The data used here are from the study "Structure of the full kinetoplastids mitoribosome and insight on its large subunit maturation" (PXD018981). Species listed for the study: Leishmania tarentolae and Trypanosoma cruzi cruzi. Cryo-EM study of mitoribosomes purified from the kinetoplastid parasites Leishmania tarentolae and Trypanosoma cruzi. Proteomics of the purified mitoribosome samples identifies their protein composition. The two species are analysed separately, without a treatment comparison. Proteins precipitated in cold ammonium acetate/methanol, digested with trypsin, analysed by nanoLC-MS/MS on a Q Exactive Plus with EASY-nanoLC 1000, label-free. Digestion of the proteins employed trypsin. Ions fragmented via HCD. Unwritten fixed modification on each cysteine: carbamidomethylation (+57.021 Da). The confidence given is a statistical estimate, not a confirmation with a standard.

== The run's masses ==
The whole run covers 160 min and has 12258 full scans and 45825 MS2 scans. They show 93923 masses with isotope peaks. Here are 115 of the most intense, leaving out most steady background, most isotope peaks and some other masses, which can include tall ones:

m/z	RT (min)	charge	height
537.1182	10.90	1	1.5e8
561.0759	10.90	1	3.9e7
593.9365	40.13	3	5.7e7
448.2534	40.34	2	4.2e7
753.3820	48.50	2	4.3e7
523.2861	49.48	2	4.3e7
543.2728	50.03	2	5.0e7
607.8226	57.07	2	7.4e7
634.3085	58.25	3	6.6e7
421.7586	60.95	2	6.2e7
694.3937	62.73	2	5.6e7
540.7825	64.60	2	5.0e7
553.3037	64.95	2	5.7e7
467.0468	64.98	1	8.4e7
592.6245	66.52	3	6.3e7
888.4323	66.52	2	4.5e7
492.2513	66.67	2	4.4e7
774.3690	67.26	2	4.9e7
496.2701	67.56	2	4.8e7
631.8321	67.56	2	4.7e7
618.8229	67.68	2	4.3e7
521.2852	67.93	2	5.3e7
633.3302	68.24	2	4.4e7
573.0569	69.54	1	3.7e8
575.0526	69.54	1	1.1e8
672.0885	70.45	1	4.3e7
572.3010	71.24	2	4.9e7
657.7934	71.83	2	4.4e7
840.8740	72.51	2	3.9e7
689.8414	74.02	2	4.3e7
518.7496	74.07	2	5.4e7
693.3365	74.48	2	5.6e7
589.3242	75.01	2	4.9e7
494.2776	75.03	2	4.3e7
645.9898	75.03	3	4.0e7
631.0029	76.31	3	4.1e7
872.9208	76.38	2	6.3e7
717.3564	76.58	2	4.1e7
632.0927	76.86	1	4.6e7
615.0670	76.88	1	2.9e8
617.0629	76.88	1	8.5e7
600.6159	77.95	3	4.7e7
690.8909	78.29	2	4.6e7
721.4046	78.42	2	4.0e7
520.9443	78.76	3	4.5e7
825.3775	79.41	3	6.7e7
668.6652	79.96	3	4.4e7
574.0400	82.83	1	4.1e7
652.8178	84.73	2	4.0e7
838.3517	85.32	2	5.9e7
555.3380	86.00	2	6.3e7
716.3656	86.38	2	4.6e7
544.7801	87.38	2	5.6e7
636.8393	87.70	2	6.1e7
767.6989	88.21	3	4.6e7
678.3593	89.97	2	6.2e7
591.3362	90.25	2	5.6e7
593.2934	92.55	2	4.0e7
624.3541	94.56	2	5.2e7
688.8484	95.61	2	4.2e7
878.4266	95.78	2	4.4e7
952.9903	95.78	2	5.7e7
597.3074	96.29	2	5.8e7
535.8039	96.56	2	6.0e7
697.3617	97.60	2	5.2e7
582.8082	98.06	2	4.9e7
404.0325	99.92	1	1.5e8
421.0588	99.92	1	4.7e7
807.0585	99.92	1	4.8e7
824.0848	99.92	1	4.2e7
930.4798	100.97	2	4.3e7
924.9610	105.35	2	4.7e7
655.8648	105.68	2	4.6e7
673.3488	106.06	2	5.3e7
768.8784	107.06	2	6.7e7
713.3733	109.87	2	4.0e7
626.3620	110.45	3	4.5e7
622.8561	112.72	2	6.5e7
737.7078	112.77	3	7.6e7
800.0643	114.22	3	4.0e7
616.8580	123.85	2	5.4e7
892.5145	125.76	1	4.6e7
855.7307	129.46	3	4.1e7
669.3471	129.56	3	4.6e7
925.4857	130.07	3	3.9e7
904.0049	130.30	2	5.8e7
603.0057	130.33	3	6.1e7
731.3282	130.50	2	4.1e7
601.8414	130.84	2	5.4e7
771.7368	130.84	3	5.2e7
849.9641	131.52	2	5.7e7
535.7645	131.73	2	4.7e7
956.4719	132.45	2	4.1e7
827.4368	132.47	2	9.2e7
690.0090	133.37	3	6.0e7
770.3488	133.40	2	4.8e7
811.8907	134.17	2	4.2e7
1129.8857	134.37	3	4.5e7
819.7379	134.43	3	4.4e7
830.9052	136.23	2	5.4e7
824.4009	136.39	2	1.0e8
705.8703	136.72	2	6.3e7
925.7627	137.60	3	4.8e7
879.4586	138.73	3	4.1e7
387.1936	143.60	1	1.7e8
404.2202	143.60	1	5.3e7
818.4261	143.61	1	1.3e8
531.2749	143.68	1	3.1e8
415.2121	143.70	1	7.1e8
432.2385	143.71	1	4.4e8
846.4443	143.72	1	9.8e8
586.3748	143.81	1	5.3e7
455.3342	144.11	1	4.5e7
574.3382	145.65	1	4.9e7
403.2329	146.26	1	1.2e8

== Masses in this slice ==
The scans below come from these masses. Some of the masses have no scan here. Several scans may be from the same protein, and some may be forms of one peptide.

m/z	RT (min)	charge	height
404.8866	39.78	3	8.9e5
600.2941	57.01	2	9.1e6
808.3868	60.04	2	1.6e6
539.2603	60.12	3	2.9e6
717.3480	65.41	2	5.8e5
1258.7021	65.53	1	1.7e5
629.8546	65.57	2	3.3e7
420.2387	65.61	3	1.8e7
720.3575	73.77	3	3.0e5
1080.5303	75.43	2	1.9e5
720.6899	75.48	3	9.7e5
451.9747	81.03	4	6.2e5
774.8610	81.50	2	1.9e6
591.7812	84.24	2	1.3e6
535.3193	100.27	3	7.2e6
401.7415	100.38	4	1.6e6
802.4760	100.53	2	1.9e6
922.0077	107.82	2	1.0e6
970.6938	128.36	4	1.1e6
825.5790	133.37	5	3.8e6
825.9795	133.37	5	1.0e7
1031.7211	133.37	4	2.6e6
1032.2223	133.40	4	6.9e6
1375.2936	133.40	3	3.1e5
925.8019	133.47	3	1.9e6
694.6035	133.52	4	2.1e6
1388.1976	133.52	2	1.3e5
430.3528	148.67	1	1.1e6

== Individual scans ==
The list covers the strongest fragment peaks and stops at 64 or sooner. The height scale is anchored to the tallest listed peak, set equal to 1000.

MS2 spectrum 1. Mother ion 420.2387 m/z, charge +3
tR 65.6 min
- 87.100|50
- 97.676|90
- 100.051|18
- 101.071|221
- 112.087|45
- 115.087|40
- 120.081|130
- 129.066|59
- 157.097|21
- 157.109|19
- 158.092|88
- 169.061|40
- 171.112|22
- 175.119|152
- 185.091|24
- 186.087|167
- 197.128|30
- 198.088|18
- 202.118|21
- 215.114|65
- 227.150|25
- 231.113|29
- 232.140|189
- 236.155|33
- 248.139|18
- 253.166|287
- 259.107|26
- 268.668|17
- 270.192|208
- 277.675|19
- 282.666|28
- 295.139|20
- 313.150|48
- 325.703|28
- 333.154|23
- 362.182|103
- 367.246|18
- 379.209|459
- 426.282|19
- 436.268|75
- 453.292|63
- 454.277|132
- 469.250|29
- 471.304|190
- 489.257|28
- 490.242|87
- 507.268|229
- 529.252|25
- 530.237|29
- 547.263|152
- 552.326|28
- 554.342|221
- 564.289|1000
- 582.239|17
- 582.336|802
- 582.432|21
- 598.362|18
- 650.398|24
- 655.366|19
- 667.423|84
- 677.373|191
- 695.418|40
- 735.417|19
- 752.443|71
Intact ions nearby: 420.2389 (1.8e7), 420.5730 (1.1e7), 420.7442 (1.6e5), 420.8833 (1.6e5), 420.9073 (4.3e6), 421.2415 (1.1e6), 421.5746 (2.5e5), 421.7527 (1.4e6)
Peak assignments:
564.29 y(5)
582.34 b(5)
379.21 y(3)
253.17 b(2)-NH3
507.27 y(4)
101.07 immonium Q
554.34 a(5)
270.19 b(2)
677.37 y(6)
232.14 y(2)
186.09 int GQ
175.12 y(1)
547.26 y(5)-NH3
454.28 b(4)
120.08 immonium F
362.18 y(3)-NH3
158.09 y(1)-NH3
490.24 y(4)-NH3
667.42 a(6)
436.27 b(4)-H2O
752.44 b(7)
215.11 y(2)-NH3
313.15 int PSQ
112.09 immonium R-NH3
695.42 b(6)
469.25 int RPSQ
489.26 y(4)-H2O
282.67 b(5)-H2O 2+
185.09 int PS
333.15 int GQF
171.11 int IG
157.10 int PS-CO
295.14 int PSQ-H2O
426.28 a(4)
157.11 y(1)-H2O
735.42 b(7)-NH3
367.25 b(3)
Peptide call: IRPSQIGQFGR, probability 0.99

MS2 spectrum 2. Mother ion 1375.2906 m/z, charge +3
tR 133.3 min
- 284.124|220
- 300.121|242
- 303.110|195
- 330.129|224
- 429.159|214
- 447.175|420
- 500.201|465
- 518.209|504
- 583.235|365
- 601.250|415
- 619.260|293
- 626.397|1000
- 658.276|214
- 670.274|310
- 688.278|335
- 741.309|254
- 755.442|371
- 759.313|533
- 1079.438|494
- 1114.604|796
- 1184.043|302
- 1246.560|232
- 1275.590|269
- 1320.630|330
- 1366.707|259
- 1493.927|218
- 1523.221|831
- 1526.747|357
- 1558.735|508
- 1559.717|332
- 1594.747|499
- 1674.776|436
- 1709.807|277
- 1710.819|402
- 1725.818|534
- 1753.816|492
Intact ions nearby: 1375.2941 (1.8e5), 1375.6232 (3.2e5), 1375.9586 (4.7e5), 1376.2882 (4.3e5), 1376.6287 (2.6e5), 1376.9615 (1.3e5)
Peak assignments:
626.40 y(5)
1523.22 y(26) 2+
1114.60 y(9)
1725.82 y(14)
759.31 b(8)-H2O
1558.74 y(27) 2+
518.21 b(5)
1079.44 b(11)
500.20 b(5)-H2O
447.18 b(4)
601.25 b(6)-H2O
755.44 y(6)
1526.75 y(12)
688.28 b(7)-H2O
619.26 b(6)
1709.81 y(30) 2+
1275.59 y(21) 2+
1366.71 y(11)
300.12 b(3)-H2O
330.13 int EEA
284.12 int APD
429.16 b(4)-H2O
303.11 int ACA
Peptide call: STEEATSACAAPDVLAAIHDCIDQACHDACKEPLQLR, probability 0.90

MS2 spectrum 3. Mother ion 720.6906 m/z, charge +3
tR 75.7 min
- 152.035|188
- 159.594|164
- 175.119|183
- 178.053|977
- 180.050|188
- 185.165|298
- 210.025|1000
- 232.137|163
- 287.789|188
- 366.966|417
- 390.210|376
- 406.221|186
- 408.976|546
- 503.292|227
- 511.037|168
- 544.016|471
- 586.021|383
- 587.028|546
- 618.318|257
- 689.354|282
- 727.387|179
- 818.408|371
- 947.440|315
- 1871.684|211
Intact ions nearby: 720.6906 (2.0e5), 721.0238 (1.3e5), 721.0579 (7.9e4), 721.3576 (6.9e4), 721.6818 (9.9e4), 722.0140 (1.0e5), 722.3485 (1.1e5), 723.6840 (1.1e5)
Peak assignments:
390.21 y(3)
818.41 y(7)
947.44 y(8)
185.17 a(2)
689.35 y(6)
618.32 y(5)
503.29 y(4)
175.12 y(1)
727.39 b(6)
Peptide call: IVDQRN[+0.9840]SLASGAEEADIQSR, probability 0.70; else IVDQ[+0.9840]RNSLASGAEEADIQSR, probability 0.15

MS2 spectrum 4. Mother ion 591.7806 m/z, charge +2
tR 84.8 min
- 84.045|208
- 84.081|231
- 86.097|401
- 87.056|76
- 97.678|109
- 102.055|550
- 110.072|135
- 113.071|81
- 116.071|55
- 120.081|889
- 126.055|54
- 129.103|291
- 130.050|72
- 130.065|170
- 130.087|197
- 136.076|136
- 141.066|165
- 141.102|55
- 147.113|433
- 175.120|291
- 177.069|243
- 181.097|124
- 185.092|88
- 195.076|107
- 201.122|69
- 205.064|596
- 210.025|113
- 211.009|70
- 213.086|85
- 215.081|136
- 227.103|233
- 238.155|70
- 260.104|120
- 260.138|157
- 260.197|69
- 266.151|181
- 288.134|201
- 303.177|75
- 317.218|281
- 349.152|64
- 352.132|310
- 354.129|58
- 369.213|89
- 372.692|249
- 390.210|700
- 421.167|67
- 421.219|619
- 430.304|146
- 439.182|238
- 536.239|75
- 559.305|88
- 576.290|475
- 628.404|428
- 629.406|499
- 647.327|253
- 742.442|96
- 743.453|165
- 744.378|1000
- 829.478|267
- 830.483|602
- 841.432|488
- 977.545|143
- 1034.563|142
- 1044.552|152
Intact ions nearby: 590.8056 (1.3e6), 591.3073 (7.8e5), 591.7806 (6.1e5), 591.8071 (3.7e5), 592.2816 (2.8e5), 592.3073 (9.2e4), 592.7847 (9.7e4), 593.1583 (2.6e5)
Peak assignments:
744.38 y(6)
390.21 y(3)
421.22 y(7) 2+
102.06 immonium E
841.43 y(7)
576.29 y(4)
175.12 y(1)
647.33 y(5)
372.69 y(6) 2+
439.18 b(4)
84.05 a(1)
266.15 int PPA
195.08 b(2)-H2O
185.09 a(2)
213.09 b(2)
536.24 b(5)
303.18 y(2)
421.17 b(4)-H2O
Peptide call: [-17.0265]-QTEPPAWSQR, probability 0.99
Probably co-isolated: M[+15.9949]GFSNPTLGIK (2+, m/z 590.81): y(1) 147.11, b(2) 205.06, y(2) 260.20, y(3) 317.22, b(3) 352.13, y(4) 430.30, y(6) 628.40, y(7) 742.44, y(8) 829.48

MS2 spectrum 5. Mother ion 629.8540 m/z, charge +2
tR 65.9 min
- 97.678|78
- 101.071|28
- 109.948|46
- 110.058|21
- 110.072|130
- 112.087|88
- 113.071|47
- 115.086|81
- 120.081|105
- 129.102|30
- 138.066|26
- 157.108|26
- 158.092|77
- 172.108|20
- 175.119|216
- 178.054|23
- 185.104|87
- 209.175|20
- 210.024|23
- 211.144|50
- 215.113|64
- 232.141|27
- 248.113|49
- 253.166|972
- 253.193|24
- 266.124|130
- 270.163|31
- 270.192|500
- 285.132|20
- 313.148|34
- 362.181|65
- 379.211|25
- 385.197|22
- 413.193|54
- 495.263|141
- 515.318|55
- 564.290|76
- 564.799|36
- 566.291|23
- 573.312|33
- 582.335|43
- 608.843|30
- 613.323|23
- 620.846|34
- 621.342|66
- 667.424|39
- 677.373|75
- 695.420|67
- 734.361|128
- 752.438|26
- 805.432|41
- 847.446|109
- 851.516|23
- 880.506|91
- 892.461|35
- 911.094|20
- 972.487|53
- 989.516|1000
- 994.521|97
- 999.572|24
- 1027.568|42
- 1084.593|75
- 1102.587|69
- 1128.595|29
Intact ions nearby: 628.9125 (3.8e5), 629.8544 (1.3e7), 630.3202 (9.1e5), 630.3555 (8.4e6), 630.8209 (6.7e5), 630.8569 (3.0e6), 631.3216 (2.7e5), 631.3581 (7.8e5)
Same neutral mass as scan 1, at another charge and at about the same time. Recurring here: that scan's b(5), b(6), b(7), y(1), y(2), y(3), y(5) and y(6).
Peak assignments:
989.52 y(9)
253.17 b(2)-NH3
270.19 b(2)
175.12 y(1)
495.26 y(9) 2+
120.08 immonium F
880.51 b(8)
112.09 immonium R-NH3
158.09 y(1)-NH3
564.29 y(5)
1084.59 b(10)
677.37 y(6)
695.42 b(6)
621.34 precursor-NH3 2+
362.18 y(3)-NH3
215.11 y(2)-NH3
972.49 y(9)-NH3
582.34 b(5)
1027.57 b(9)
805.43 y(7)
667.42 a(6)
564.80 y(10)-NH3 2+
892.46 y(8)
313.15 int PSQ
620.85 precursor-H2O 2+
573.31 y(10) 2+
1128.60 y(10)-NH3
101.07 immonium Q
232.14 y(2)
157.11 y(1)-H2O
752.44 b(7)
379.21 y(3)
999.57 a(9)
Peptide call: IRPSQIGQFGR, probability 0.99

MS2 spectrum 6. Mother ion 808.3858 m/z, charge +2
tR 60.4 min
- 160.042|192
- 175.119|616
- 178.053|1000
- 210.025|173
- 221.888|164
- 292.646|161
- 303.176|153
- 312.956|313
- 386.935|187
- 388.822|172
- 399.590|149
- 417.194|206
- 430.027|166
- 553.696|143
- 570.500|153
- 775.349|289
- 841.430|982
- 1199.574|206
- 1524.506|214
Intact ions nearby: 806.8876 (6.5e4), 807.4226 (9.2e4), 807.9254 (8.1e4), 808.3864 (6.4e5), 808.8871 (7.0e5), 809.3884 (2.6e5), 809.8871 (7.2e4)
Relative to scan 4, the neutral mass is about 433.21 Da heavier. The peaks in common include scan 4's y(1), y(2) and y(7).
Peak assignments:
841.43 y(7)
175.12 y(1)
775.35 b(6)
417.19 b(3)
1199.57 y(10)
303.18 y(2)
Peptide call: EMRQTEPPAWSQR, probability 0.90

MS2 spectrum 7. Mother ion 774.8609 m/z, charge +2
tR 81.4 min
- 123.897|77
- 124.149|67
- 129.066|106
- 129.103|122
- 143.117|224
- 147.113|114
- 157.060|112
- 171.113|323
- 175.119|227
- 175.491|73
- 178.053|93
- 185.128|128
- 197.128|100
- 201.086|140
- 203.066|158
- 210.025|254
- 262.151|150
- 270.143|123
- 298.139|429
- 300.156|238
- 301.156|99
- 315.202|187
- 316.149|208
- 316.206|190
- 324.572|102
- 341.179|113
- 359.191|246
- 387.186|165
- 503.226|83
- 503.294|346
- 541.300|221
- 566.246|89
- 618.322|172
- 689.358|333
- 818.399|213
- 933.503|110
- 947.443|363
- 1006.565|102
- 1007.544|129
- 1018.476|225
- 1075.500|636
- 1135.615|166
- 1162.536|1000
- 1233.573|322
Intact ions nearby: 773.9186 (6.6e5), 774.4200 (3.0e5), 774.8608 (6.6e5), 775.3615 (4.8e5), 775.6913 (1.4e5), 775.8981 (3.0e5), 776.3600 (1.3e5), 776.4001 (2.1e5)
Peak assignments:
1162.54 y(11)
1075.50 y(10)
298.14 b(3)-H2O
947.44 y(8)
503.29 y(4)
689.36 y(6)
1233.57 y(12)
359.19 a(4)
300.16 int ADI
175.12 y(1)
1018.48 y(9)
818.40 y(7)
316.15 b(3)
618.32 y(5)
387.19 b(4)
203.07 b(2)
262.15 y(2)
201.09 int AE
185.13 int LA
129.07 int GA
Peptide call: N[+0.9840]SLASGAEEADIQSR, probability 0.98

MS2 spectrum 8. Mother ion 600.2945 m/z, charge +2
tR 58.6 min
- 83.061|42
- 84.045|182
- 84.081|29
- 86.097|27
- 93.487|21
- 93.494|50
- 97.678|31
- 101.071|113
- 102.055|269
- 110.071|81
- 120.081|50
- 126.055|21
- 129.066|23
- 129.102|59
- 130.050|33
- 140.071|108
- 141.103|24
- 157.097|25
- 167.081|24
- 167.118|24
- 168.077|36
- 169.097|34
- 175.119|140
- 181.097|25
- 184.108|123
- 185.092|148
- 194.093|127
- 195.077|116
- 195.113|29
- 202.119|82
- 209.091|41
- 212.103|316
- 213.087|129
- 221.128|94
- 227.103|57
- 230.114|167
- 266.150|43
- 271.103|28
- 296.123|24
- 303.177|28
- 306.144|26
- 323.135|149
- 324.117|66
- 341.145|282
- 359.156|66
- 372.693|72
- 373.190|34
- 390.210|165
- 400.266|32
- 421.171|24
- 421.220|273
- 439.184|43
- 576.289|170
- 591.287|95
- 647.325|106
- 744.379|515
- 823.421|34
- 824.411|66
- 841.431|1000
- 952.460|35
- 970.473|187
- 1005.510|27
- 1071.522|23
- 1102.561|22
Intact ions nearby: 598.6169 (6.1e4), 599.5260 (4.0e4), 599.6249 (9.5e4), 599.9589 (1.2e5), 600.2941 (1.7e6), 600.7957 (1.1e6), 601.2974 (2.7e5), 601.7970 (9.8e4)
Against scan 4, this peptide measures about 17.03 Da heavier. Shared peaks include that scan's y(2), y(3), y(4), y(5), y(6), y(6) 2+, y(7) and y(7) 2+. Shifted by that mass: scan 4's b(2) to 230.11.
Peak assignments:
841.43 y(7)
744.38 y(6)
212.10 b(2)-H2O
341.15 b(3)-H2O
421.22 y(7) 2+
102.06 immonium E
970.47 y(8)
84.05 immonium E-H2O
576.29 y(4)
230.11 b(2)
390.21 y(3)
175.12 y(1)
213.09 b(2)-NH3
101.07 a(1)
647.33 y(5)
591.29 precursor-H2O 2+
202.12 a(2)
372.69 y(6) 2+
359.16 b(3)
824.41 y(7)-NH3
227.10 int EP
439.18 b(4)-NH3
266.15 int PPA
209.09 int EP-H2O
952.46 y(8)-H2O
823.42 y(7)-H2O
169.10 int PA
195.11 int PP
303.18 y(2)
141.10 int PA-CO
167.12 int PP-CO
1071.52 y(9)
Peptide call: QTEPPAWSQR, probability 0.99

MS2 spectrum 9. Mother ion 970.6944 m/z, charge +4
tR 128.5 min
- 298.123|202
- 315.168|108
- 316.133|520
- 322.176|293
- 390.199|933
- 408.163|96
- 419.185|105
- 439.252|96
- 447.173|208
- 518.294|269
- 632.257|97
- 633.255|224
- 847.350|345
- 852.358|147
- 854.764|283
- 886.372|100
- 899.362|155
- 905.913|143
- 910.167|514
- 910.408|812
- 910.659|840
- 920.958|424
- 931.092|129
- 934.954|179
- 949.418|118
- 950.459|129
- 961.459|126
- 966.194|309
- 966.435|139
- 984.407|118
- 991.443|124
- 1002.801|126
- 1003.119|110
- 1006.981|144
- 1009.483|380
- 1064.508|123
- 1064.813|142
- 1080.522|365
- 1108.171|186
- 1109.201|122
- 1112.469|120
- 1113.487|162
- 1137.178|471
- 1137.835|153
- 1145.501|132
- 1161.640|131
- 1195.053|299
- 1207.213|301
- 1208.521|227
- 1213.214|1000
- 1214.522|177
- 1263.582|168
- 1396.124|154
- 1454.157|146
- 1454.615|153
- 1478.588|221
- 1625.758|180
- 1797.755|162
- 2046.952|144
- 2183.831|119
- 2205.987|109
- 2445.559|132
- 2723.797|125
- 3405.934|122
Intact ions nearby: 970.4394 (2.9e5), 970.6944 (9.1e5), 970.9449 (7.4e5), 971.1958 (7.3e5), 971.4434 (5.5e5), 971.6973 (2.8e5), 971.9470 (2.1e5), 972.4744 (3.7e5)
Peak assignments:
1213.21 y(31) 3+
390.20 y(4)
316.13 int PMS
1137.18 y(29) 3+
920.96 y(16) 2+
1009.48 y(9)
1080.52 y(19) 2+
966.19 precursor-NH3 4+
1195.05 y(21) 2+
322.18 b(3)-NH3
518.29 y(5)
1208.52 b(10)-NH3
633.26 int PMSMW
447.17 int PMSM
298.12 int PMS-H2O
1108.17 y(28) 3+
1263.58 y(22) 2+
1006.98 y(18) 2+
931.09 y(24) 3+
315.17 y(3)-H2O
Peptide call: QIPMSMWVDHQHNDFGDVTFNRVDLCSMKGEGK at M+1, probability 0.90

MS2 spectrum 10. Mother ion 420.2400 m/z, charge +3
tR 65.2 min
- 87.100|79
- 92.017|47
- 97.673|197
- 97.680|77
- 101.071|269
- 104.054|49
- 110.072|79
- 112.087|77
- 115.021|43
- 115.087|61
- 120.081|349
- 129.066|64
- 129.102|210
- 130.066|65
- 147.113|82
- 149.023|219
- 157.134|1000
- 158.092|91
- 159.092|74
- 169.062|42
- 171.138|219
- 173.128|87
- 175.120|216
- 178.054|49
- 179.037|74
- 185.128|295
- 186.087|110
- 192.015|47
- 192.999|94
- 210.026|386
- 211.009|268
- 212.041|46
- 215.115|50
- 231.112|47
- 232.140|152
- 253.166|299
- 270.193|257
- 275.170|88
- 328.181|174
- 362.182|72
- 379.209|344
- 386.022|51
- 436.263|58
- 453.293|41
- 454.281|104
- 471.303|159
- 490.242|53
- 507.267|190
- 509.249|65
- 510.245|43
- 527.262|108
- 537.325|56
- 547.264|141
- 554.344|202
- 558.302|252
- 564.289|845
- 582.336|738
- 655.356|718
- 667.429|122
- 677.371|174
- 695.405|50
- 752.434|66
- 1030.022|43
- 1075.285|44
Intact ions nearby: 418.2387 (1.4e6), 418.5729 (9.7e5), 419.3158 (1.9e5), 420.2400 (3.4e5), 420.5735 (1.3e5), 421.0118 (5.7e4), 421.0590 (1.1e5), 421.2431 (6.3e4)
Same precursor as scan 1 and at about the same time. Shared peaks include that scan's b(5), b(7), y(1), y(2), y(3), y(4), y(5) and y(6).
Peak assignments:
564.29 y(5)
582.34 b(5)
120.08 immonium F
379.21 y(3)
253.17 b(2)-NH3
101.07 immonium Q
270.19 b(2)
175.12 y(1)
554.34 a(5)
507.27 y(4)
677.37 y(6)
232.14 y(2)
547.26 y(5)-NH3
454.28 b(4)
158.09 y(1)-NH3
112.09 immonium R-NH3
362.18 y(3)-NH3
752.43 b(7)
436.26 b(4)-H2O
490.24 y(4)-NH3
215.12 y(2)-NH3
Peptide call: IRPSQIGQFGR, probability 0.99

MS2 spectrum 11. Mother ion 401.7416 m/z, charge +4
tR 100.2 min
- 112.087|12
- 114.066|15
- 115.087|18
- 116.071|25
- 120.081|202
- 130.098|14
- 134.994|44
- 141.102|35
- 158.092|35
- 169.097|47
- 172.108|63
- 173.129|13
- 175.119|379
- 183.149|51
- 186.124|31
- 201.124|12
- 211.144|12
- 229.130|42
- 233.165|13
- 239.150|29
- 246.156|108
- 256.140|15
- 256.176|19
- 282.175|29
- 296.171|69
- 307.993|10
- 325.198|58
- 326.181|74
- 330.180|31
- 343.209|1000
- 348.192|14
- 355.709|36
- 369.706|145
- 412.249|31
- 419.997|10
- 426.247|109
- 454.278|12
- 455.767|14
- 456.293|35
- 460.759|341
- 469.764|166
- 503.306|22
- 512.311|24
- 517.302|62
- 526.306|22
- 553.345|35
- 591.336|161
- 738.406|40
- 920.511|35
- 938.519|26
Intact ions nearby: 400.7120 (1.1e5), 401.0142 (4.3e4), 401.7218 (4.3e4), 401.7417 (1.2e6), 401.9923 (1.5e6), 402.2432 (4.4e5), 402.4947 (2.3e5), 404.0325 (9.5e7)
Peak assignments:
343.21 y(3)
175.12 y(1)
460.76 b(8)-H2O 2+
120.08 b(2)-NH3 2+
469.76 b(8) 2+
591.34 b(5)
369.71 b(6) 2+
426.25 b(7) 2+
246.16 y(2)
326.18 y(3)-NH3
296.17 b(5) 2+
172.11 y(3) 2+
517.30 b(9)-H2O 2+
325.20 y(3)-H2O
183.15 int LP-CO
169.10 int PA
229.13 y(2)-NH3
738.41 b(6)
456.29 y(4)
553.35 y(5)
158.09 y(1)-NH3
920.51 b(8)-H2O
141.10 int PA-CO
330.18 int FLS-H2O
239.15 b(2)-NH3
938.52 b(8)
526.31 b(9) 2+
256.18 b(2)
348.19 int FLS
173.13 int LS-CO
211.14 int LP
112.09 immonium R-NH3
201.12 int LS
454.28 b(4)
Peptide call: VRPTHFLSLPLPAR, probability 0.99

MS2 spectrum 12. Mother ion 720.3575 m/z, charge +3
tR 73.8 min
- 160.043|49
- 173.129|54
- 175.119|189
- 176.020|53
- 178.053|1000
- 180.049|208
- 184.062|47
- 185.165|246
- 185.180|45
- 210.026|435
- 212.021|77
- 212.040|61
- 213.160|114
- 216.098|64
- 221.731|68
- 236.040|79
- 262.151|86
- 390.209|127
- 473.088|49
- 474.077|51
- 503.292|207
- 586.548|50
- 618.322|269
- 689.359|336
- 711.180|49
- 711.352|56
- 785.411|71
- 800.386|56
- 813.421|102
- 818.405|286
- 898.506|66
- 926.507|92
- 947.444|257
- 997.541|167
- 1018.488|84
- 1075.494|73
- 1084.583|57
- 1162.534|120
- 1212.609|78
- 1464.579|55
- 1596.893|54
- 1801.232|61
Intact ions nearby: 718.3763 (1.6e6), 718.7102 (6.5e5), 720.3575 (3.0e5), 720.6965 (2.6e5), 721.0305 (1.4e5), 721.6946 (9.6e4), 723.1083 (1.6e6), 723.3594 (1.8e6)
Against scan 7, the neutral mass is about 610.34 Da heavier. The peaks in common include scan 7's y(4), y(5), y(6), y(7), y(8), y(9), y(10) and y(11). Shifted by that mass: scan 7's b(2) to 813.42 (b(7) here), b(3) to 926.51 (b(8) here), b(4) to 997.54 (b(9) here).
Peak assignments:
689.36 y(6)
818.41 y(7)
618.32 y(5)
947.44 y(8)
185.17 a(2)
503.29 y(4)
175.12 y(1)
997.54 b(9)
390.21 y(3)
1162.53 y(11)
213.16 b(2)
813.42 b(7)
926.51 b(8)
262.15 y(2)
1018.49 y(9)
1075.49 y(10)
898.51 a(8)
216.10 int QS
1084.58 b(10)
800.39 y(7)-H2O
Peptide call: IVDQRNSLASGAEEADIQSR, probability 0.90

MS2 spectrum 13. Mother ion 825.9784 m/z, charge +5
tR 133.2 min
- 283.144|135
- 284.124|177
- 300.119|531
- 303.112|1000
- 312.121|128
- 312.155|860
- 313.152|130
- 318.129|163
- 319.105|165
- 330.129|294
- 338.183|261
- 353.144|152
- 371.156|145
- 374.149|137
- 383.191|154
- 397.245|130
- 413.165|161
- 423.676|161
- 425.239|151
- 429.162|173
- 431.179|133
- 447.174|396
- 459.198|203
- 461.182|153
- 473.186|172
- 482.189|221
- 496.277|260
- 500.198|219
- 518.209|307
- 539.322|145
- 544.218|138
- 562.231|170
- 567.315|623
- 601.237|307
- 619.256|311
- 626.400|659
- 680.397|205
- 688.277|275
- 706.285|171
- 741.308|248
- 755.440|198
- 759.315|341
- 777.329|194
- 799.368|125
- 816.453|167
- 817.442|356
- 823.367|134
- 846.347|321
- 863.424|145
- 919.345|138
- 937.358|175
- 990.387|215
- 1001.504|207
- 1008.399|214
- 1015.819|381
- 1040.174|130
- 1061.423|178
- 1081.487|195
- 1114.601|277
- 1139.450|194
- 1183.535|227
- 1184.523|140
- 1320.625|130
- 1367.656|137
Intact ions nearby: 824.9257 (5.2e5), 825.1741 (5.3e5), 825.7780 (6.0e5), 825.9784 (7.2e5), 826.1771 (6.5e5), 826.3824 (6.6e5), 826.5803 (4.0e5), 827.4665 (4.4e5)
Peak assignments:
303.11 int ACA
312.16 int PDV
626.40 y(5)
567.32 int PDVLAA
300.12 b(3)-H2O
447.17 b(4)
1015.82 y(26) 3+
759.32 b(8)-H2O
619.26 b(6)
518.21 b(5)
601.24 b(6)-H2O
330.13 int EEA
1114.60 y(9)
688.28 b(7)-H2O
496.28 int PDVLA
1183.54 y(19) 2+
500.20 b(5)-H2O
990.39 b(10)-H2O
1008.40 b(10)
755.44 y(6)
777.33 b(8)
1061.42 b(11)-H2O
284.12 int APD
937.36 b(9)
429.16 b(4)-H2O
706.29 b(7)
319.11 int SAC
318.13 b(3)
383.19 int APDV
425.24 int PDVL
863.42 y(14) 2+
919.35 b(9)-H2O
374.15 int ACAA
1367.66 y(23) 2+
431.18 int TEEA
312.12 int EEA-H2O
799.37 y(13) 2+
Peptide call: STEEATSACAAPDVLAAIHDCIDQACHDACKEPLQLR at M+2, probability 0.90

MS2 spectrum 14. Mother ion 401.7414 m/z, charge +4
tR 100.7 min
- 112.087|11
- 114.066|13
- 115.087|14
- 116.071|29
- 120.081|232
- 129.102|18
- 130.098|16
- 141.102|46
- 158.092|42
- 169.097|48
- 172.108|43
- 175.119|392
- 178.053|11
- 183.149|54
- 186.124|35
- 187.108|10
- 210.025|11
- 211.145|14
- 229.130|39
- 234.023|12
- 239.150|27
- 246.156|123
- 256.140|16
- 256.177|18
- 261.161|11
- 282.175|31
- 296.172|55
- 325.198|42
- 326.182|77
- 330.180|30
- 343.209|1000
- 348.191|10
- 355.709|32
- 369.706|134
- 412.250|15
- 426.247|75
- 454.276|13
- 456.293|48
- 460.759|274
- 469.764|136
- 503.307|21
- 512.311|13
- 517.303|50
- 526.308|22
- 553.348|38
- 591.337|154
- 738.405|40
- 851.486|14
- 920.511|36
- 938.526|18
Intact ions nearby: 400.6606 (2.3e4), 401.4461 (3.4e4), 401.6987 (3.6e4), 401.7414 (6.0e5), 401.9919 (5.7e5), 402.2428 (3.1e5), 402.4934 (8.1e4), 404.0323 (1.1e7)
Same precursor as scan 11 and at about the same time. Recurring here: that scan's b(8) 2+, b(9) 2+, y(1), y(2), y(3), y(3) 2+, y(4) and y(5).
Peak assignments:
343.21 y(3)
175.12 y(1)
460.76 b(8)-H2O 2+
120.08 b(2)-NH3 2+
591.34 b(5)
469.76 b(8) 2+
369.71 b(6) 2+
246.16 y(2)
326.18 y(3)-NH3
426.25 b(7) 2+
296.17 b(5) 2+
183.15 int LP-CO
517.30 b(9)-H2O 2+
169.10 int PA
456.29 y(4)
141.10 int PA-CO
172.11 y(3) 2+
325.20 y(3)-H2O
158.09 y(1)-NH3
738.41 b(6)
229.13 y(2)-NH3
553.35 y(5)
920.51 b(8)-H2O
330.18 int FLS-H2O
239.15 b(2)-NH3
526.31 b(9) 2+
938.53 b(8)
256.18 b(2)
211.15 int LP
851.49 b(7)
454.28 b(4)
261.16 int FL
112.09 immonium R-NH3
348.19 int FLS
Peptide call: VRPTHFLSLPLPAR, probability 0.99

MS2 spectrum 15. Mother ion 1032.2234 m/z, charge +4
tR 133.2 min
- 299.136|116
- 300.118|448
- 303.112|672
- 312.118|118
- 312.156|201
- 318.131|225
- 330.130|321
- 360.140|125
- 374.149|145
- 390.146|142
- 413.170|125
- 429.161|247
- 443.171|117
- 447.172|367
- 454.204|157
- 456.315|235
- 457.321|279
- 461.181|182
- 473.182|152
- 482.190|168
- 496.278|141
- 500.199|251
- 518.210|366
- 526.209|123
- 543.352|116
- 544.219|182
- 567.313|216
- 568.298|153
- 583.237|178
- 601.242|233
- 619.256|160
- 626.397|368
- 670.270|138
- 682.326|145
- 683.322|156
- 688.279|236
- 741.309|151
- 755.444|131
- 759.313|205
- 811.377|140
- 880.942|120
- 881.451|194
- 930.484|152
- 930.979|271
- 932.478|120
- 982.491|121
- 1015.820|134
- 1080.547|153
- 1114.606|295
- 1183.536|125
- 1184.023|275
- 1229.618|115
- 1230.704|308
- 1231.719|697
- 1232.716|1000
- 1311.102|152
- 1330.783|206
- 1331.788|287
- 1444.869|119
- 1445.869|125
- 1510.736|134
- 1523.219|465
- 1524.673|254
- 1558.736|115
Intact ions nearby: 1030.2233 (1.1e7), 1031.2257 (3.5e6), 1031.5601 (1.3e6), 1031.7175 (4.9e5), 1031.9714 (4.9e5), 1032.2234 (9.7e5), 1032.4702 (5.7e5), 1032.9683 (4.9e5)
Peak assignments:
303.11 int ACA
1523.22 y(26) 2+
300.12 b(3)-H2O
626.40 y(5)
447.17 b(4)
518.21 b(5)
330.13 int EEA
1114.61 y(9)
500.20 b(5)-H2O
429.16 b(4)-H2O
688.28 b(7)-H2O
601.24 b(6)-H2O
318.13 b(3)
567.31 int PDVLAA
759.31 b(8)-H2O
312.16 int PDV
619.26 b(6)
1311.10 y(22) 2+
374.15 int ACAA
390.15 int SACA
496.28 int PDVLA
1015.82 y(26) 3+
755.44 y(6)
360.14 int TEE
1183.54 y(19) 2+
526.21 int IHDC
312.12 int EEA-H2O
1229.62 y(10)
1558.74 y(27) 2+
Peptide call: STEEATSACAAPDVLAAIHDCIDQACHDACKEPLQLR at M+2, probability 0.90

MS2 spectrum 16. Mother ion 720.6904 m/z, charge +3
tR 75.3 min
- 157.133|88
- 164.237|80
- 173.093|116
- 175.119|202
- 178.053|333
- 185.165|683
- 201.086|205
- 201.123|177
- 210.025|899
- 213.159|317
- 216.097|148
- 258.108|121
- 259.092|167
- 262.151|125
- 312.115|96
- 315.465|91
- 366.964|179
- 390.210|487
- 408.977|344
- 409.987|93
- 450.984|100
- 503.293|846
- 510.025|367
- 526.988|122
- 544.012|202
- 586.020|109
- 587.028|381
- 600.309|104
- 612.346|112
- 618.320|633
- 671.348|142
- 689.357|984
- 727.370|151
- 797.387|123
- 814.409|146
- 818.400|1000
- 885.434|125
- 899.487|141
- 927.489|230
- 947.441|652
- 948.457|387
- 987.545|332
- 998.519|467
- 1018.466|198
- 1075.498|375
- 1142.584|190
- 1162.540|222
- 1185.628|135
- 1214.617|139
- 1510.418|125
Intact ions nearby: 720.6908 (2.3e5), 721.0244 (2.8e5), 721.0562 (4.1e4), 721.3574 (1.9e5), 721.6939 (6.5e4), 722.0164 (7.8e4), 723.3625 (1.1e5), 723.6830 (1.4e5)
Compared with scan 12, this peptide measures about 1.00 Da heavier. Shared peaks include that scan's y(3), y(4), y(5), y(6), y(7), y(8), y(10) and y(11). Shifted by that mass: that scan's b(7) to 814.41, b(8) to 927.49, b(9) to 998.52.
Peak assignments:
818.40 y(7)
689.36 y(6)
503.29 y(4)
185.17 a(2)
947.44 y(8)
618.32 y(5)
390.21 y(3)
998.52 b(9)
1075.50 y(10)
213.16 b(2)
927.49 b(8)
1162.54 y(11)
201.09 int AE
175.12 y(1)
1142.58 b(11)
201.12 int SL
259.09 int EE
727.37 b(6)
216.10 int QS
814.41 b(7)
671.35 y(6)-H2O
262.15 y(2)
258.11 int GAE
173.09 int AE-CO
612.35 b(5)
600.31 y(5)-H2O
Peptide call: IVDQRN[+0.9840]SLASGAEEADIQSR, probability 0.95

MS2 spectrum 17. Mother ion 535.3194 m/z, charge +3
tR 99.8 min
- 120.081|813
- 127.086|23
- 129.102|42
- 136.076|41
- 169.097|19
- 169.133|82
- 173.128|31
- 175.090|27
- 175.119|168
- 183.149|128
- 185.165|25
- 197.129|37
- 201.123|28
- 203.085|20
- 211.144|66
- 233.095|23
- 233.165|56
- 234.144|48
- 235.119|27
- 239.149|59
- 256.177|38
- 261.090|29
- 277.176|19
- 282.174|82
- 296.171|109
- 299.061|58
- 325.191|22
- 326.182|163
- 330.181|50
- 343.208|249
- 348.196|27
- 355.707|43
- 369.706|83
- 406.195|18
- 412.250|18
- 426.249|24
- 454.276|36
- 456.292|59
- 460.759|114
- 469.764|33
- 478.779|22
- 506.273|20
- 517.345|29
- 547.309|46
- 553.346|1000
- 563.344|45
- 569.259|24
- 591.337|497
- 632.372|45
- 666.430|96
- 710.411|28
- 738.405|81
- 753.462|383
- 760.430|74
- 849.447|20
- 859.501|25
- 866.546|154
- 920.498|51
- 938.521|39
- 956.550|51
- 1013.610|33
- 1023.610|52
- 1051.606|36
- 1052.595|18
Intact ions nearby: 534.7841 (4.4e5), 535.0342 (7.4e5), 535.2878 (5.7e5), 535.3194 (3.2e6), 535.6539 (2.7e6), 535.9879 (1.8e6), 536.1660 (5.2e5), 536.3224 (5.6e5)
The same neutral mass as scan 14, at another charge. The peaks in common include scan 14's b(6) 2+, b(7) 2+, b(8), b(8) 2+, y(1), y(3), y(4) and y(5).
Peak assignments:
553.35 y(5)
120.08 b(2)-NH3 2+
591.34 b(5)
753.46 y(7)
343.21 y(3)
175.12 y(1)
326.18 y(3)-NH3
866.55 y(8)
460.76 b(8)-H2O 2+
296.17 b(5) 2+
666.43 y(6)
369.71 b(6) 2+
738.41 b(6)
456.29 y(4)
239.15 b(2)-NH3
1023.61 a(9)
563.34 a(5)
938.52 b(8)
256.18 b(2)
1051.61 b(9)
454.28 b(4)
469.76 b(8) 2+
1013.61 y(9)
173.13 int LS-CO
201.12 int LS
710.41 a(6)
426.25 b(7) 2+
277.18 y(5) 2+
169.10 int PA
Peptide call: VRPTHFLSLPLPAR, probability 0.99
Probably co-isolated: LPHASLTEAMEPVQDTLKR (4+, m/z 534.78): b(2) 211.14, b(5) 506.27, y(4) 517.35, y(5) 632.37, y(6) 760.43, b(8) 849.45, y(7) 859.50, y(8) 956.55

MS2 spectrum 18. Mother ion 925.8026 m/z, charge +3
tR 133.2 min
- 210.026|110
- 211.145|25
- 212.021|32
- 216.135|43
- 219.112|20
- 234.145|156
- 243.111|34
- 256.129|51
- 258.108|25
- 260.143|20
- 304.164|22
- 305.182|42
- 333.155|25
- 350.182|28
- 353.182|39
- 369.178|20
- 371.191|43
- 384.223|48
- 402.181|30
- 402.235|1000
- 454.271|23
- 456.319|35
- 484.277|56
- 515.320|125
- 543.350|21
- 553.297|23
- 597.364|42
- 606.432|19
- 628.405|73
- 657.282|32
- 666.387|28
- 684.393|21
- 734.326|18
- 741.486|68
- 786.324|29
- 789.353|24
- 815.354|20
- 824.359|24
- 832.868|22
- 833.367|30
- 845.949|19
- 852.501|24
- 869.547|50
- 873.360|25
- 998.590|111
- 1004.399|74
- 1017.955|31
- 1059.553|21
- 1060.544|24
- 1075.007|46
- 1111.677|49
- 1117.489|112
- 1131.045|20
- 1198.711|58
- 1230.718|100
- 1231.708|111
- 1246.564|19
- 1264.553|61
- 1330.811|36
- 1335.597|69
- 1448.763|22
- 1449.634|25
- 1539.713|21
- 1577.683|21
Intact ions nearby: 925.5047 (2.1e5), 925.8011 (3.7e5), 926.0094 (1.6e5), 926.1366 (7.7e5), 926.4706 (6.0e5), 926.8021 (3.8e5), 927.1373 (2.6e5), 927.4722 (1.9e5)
Peak assignments:
402.24 y(4)
234.15 y(2)
515.32 y(5)
1117.49 b(9)
998.59 y(9)
1004.40 b(8)
628.41 y(6)
1335.60 b(11)
741.49 y(7)
1264.55 b(10)
1198.71 y(11)
484.28 int IEQL
256.13 int PAS
869.55 y(8)
1111.68 y(10)
384.22 y(4)-H2O
371.19 int IEQ
216.14 y(2)-H2O
305.18 y(3)
353.18 int IEQ-H2O
243.11 int NQ
657.28 b(5)
1017.96 b(17) 2+
833.37 b(14) 2+ M+1
786.32 b(6)
211.15 int IP
258.11 int EQ
333.16 int FAN
873.36 b(7)
1449.63 b(12)
789.35 b(13) 2+
824.36 b(14)-NH3 2+
832.87 b(14) 2+
1577.68 b(13)
1131.05 b(19) 2+
219.11 int FA
260.14 b(2)
Peptide call: MKEMHESMIFANQSIEQLLIPASK, probability 0.99
Probably co-isolated: APAELKGASTHLDQGIVATEQHLVPSAFATLSPIVK (4+, m/z 925.01): b(4) 369.18, y(4) 456.32, y(5) 543.35, y(12) 1230.72

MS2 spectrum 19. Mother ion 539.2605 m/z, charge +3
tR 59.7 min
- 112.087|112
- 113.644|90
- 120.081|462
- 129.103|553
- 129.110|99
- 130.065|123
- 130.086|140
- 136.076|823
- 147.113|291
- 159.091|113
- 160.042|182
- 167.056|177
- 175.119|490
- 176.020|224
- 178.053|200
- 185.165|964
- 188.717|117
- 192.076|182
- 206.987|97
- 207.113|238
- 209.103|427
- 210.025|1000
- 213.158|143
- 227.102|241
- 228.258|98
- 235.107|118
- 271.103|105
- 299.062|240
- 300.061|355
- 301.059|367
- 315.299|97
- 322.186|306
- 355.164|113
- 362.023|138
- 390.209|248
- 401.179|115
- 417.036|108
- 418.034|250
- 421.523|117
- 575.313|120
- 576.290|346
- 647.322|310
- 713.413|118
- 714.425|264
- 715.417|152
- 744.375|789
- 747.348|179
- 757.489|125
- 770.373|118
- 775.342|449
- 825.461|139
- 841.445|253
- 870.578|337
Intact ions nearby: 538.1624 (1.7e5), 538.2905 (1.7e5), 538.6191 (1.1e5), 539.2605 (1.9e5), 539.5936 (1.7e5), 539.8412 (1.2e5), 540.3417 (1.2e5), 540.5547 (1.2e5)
The same neutral mass as scan 6, at another charge. Recurring here: scan 6's b(6), y(1) and y(7).
Peak assignments:
744.38 y(6)
175.12 y(1)
775.34 b(6)
209.10 b(3) 2+
576.29 y(4)
647.32 y(5)
841.45 y(7)
390.21 y(3)
747.35 a(6)
159.09 immonium W
112.09 immonium R-NH3
Peptide call: EMRQTEPPAWSQR, probability 0.99

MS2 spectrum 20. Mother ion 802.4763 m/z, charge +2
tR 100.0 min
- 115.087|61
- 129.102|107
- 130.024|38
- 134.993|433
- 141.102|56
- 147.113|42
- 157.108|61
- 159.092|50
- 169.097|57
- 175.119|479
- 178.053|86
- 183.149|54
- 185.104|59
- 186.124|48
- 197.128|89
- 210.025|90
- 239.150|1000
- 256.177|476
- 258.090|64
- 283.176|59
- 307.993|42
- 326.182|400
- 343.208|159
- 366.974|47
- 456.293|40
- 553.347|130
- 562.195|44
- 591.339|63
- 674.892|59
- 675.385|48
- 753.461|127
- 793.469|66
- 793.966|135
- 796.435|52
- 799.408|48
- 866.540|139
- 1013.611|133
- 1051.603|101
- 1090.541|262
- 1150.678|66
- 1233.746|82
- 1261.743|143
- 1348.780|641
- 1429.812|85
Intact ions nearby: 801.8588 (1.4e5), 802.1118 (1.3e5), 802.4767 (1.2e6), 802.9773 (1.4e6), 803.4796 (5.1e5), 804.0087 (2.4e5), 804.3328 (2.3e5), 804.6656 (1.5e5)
Same neutral mass as scan 11, at another charge and at about the same time. Shared peaks include scan 11's b(2), b(5), y(1), y(3), y(4) and y(5).
Peak assignments:
239.15 b(2)-NH3
1348.78 y(12)
175.12 y(1)
256.18 b(2)
326.18 y(3)-NH3
343.21 y(3)
1261.74 b(11)
866.54 y(8)
793.97 precursor-NH3 2+
1013.61 y(9)
553.35 y(5)
753.46 y(7)
1051.60 b(9)
1429.81 b(13)
1233.75 a(11)
793.47 precursor-H2O 2+
1150.68 y(10)
591.34 b(5)
157.11 y(1)-H2O
674.89 y(12) 2+
169.10 int PA
141.10 int PA-CO
456.29 y(4)
Peptide call: VRPTHFLSLPLPAR, probability 0.99

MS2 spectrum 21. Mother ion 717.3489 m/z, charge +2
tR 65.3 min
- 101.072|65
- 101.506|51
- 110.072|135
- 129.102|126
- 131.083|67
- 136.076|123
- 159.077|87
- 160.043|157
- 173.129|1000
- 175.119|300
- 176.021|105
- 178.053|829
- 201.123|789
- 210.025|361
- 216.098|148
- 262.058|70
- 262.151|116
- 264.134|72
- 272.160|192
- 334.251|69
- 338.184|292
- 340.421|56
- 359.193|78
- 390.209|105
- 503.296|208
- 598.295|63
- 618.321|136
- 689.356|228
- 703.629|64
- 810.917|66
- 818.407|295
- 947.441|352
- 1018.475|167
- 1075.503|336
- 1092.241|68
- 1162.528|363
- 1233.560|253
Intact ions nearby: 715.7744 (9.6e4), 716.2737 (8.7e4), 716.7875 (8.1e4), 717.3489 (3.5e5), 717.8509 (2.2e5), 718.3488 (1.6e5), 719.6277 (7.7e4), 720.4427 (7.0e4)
Compared with scan 12, this peptide measures about 725.37 Da lighter. The peaks in common include that scan's y(4), y(5), y(6), y(7), y(8), y(9), y(10) and y(11).
Peak assignments:
173.13 a(2)
201.12 b(2)
1162.53 y(11)
947.44 y(8)
1075.50 y(10)
175.12 y(1)
818.41 y(7)
1233.56 y(12)
689.36 y(6)
503.30 y(4)
272.16 b(3)
1018.48 y(9)
216.10 int QS
618.32 y(5)
262.15 y(2)
390.21 y(3)
159.08 int AS
359.19 b(4)
131.08 int AS-CO
101.07 immonium Q
Peptide call: SLASGAEEADIQSR, probability 0.99

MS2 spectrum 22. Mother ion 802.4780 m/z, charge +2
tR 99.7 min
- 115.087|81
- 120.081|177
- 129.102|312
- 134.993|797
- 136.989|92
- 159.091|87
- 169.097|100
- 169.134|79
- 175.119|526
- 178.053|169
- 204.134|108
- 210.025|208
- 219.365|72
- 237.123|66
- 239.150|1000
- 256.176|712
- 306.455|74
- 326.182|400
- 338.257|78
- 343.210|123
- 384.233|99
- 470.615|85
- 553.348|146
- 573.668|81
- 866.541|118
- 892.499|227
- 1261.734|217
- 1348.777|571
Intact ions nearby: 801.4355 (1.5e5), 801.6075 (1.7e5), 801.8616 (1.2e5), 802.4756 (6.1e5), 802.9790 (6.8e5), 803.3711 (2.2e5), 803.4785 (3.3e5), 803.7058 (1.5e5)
Same precursor as scan 20 and at about the same time. Shared peaks include that scan's b(2), b(11), y(1), y(3), y(5), y(8) and y(12).
Peak assignments:
239.15 b(2)-NH3
256.18 b(2)
1348.78 y(12)
175.12 y(1)
326.18 y(3)-NH3
1261.73 b(11)
120.08 immonium F
553.35 y(5)
343.21 y(3)
866.54 y(8)
169.10 int PA
Peptide call: VRPTHFLSLPLPAR, probability 0.90

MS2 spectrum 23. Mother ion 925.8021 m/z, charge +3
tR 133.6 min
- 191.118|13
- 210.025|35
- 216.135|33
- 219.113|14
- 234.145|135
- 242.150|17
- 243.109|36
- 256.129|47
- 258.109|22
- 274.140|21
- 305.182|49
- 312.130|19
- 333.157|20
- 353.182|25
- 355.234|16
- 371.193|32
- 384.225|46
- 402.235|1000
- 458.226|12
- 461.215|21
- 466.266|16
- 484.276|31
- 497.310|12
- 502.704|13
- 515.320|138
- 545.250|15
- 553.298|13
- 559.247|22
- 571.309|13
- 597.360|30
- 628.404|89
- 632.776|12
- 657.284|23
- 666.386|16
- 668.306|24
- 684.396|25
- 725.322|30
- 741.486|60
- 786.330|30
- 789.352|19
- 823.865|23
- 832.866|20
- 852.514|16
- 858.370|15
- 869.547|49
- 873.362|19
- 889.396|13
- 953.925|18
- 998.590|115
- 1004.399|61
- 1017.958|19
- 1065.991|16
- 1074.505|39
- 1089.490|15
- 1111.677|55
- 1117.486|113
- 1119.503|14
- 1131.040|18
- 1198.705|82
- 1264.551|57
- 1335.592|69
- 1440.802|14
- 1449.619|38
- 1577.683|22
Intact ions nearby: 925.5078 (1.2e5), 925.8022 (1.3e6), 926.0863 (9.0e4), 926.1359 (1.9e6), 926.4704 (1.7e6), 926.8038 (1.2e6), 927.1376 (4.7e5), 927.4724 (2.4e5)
The same precursor as scan 18 and at about the same time. The peaks in common include that scan's y(4), y(5), y(6), y(7), y(8), y(9), y(10) and y(11).
Peak assignments:
402.24 y(4)
515.32 y(5)
234.15 y(2)
998.59 y(9)
1117.49 b(9)
628.40 y(6)
1198.71 y(11)
1335.59 b(11)
1004.40 b(8)
741.49 y(7)
1264.55 b(10)
1111.68 y(10)
305.18 y(3)
869.55 y(8)
256.13 int PAS
384.23 y(4)-H2O
1074.51 b(18) 2+
1449.62 b(12)
243.11 int NQ
216.14 y(2)-H2O
371.19 int IEQ
484.28 int IEQL
725.32 b(12) 2+
786.33 b(6)
353.18 int IEQ-H2O
668.31 b(11) 2+
657.28 b(5)
823.87 b(14)-H2O 2+
258.11 int EQ
559.25 b(9) 2+
1577.68 b(13)
461.22 int FANQ
832.87 b(14) 2+
333.16 int FAN
789.35 b(13) 2+
873.36 b(7)
1017.96 b(17) 2+
953.93 b(16) 2+
1131.04 b(19) 2+
242.15 int QL
1065.99 b(18)-NH3 2+
355.23 int QLL
852.51 y(8)-NH3
1089.49 a(9)
1440.80 y(13)
219.11 int FA
502.70 b(8) 2+
191.12 int FA-CO
497.31 y(5)-H2O
458.23 int QSIE
632.78 b(10) 2+
Peptide call: MKEMHESMIFANQSIEQLLIPASK, probability 0.99

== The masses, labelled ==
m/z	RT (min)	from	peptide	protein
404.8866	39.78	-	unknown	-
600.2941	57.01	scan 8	QTEPPAWSQR	A-kinase anchor protein 7-like phosphoesterase domain-containing protein (A0A640KNW8)
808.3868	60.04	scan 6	EMRQTEPPAWSQR	A-kinase anchor protein 7-like phosphoesterase domain-containing protein (A0A640KNW8)
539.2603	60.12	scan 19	EMRQTEPPAWSQR	A-kinase anchor protein 7-like phosphoesterase domain-containing protein (A0A640KNW8)
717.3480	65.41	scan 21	SLASGAEEADIQSR	A-kinase anchor protein 7-like phosphoesterase domain-containing protein (A0A640KNW8)
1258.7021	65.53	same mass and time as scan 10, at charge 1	IRPSQIGQFGR	A-kinase anchor protein 7-like phosphoesterase domain-containing protein (A0A640KNW8)
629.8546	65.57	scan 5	IRPSQIGQFGR	A-kinase anchor protein 7-like phosphoesterase domain-containing protein (A0A640KNW8)
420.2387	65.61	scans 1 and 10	IRPSQIGQFGR	A-kinase anchor protein 7-like phosphoesterase domain-containing protein (A0A640KNW8)
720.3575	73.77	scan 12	IVDQRNSLASGAEEADIQSR	A-kinase anchor protein 7-like phosphoesterase domain-containing protein (A0A640KNW8)
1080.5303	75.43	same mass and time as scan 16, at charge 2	IVDQRN[+0.9840]SLASGAEEADIQSR	A-kinase anchor protein 7-like phosphoesterase domain-containing protein (A0A640KNW8)
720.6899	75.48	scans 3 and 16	IVDQRN[+0.9840]SLASGAEEADIQSR	A-kinase anchor protein 7-like phosphoesterase domain-containing protein (A0A640KNW8)
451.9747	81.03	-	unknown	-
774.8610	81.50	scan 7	N[+0.9840]SLASGAEEADIQSR	A-kinase anchor protein 7-like phosphoesterase domain-containing protein (A0A640KNW8)
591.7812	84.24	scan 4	[-17.0265]-QTEPPAWSQR	A-kinase anchor protein 7-like phosphoesterase domain-containing protein (A0A640KNW8)
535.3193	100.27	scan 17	VRPTHFLSLPLPAR	A-kinase anchor protein 7-like phosphoesterase domain-containing protein (A0A640KNW8)
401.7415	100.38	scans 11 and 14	VRPTHFLSLPLPAR	A-kinase anchor protein 7-like phosphoesterase domain-containing protein (A0A640KNW8)
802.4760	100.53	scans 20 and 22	VRPTHFLSLPLPAR	A-kinase anchor protein 7-like phosphoesterase domain-containing protein (A0A640KNW8)
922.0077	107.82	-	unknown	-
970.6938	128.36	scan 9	QIPMSMWVDHQHNDFGDVTFNRVDLCSMKGEGK at M+1	A-kinase anchor protein 7-like phosphoesterase domain-containing protein (A0A640KNW8)
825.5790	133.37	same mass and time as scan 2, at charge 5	STEEATSACAAPDVLAAIHDCIDQACHDACKEPLQLR	A-kinase anchor protein 7-like phosphoesterase domain-containing protein (A0A640KNW8)
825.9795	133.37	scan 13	STEEATSACAAPDVLAAIHDCIDQACHDACKEPLQLR at M+2	A-kinase anchor protein 7-like phosphoesterase domain-containing protein (A0A640KNW8)
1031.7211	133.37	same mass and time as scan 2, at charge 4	STEEATSACAAPDVLAAIHDCIDQACHDACKEPLQLR	A-kinase anchor protein 7-like phosphoesterase domain-containing protein (A0A640KNW8)
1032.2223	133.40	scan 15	STEEATSACAAPDVLAAIHDCIDQACHDACKEPLQLR at M+2	A-kinase anchor protein 7-like phosphoesterase domain-containing protein (A0A640KNW8)
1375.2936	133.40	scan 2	STEEATSACAAPDVLAAIHDCIDQACHDACKEPLQLR	A-kinase anchor protein 7-like phosphoesterase domain-containing protein (A0A640KNW8)
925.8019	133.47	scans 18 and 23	MKEMHESMIFANQSIEQLLIPASK	A-kinase anchor protein 7-like phosphoesterase domain-containing protein (A0A640KNW8)
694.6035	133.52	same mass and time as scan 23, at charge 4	MKEMHESMIFANQSIEQLLIPASK	A-kinase anchor protein 7-like phosphoesterase domain-containing protein (A0A640KNW8)
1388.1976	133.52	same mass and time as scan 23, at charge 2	MKEMHESMIFANQSIEQLLIPASK	A-kinase anchor protein 7-like phosphoesterase domain-containing protein (A0A640KNW8)
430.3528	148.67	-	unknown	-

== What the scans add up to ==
- Scans 1, 2, 3, 4, 5, 6, 7, 8, 9, 10, 11, 12, 13, 14, 15, 16, 17, 18, 19, 20, 21, 22 and 23: 10 peptides of A-kinase anchor protein 7-like phosphoesterase domain-containing protein (LtaPh_3207000, A0A640KNW8). These scans cover residues 25-44, 57-83, 90-113, 128-164 and 226-269 of its 282 residues.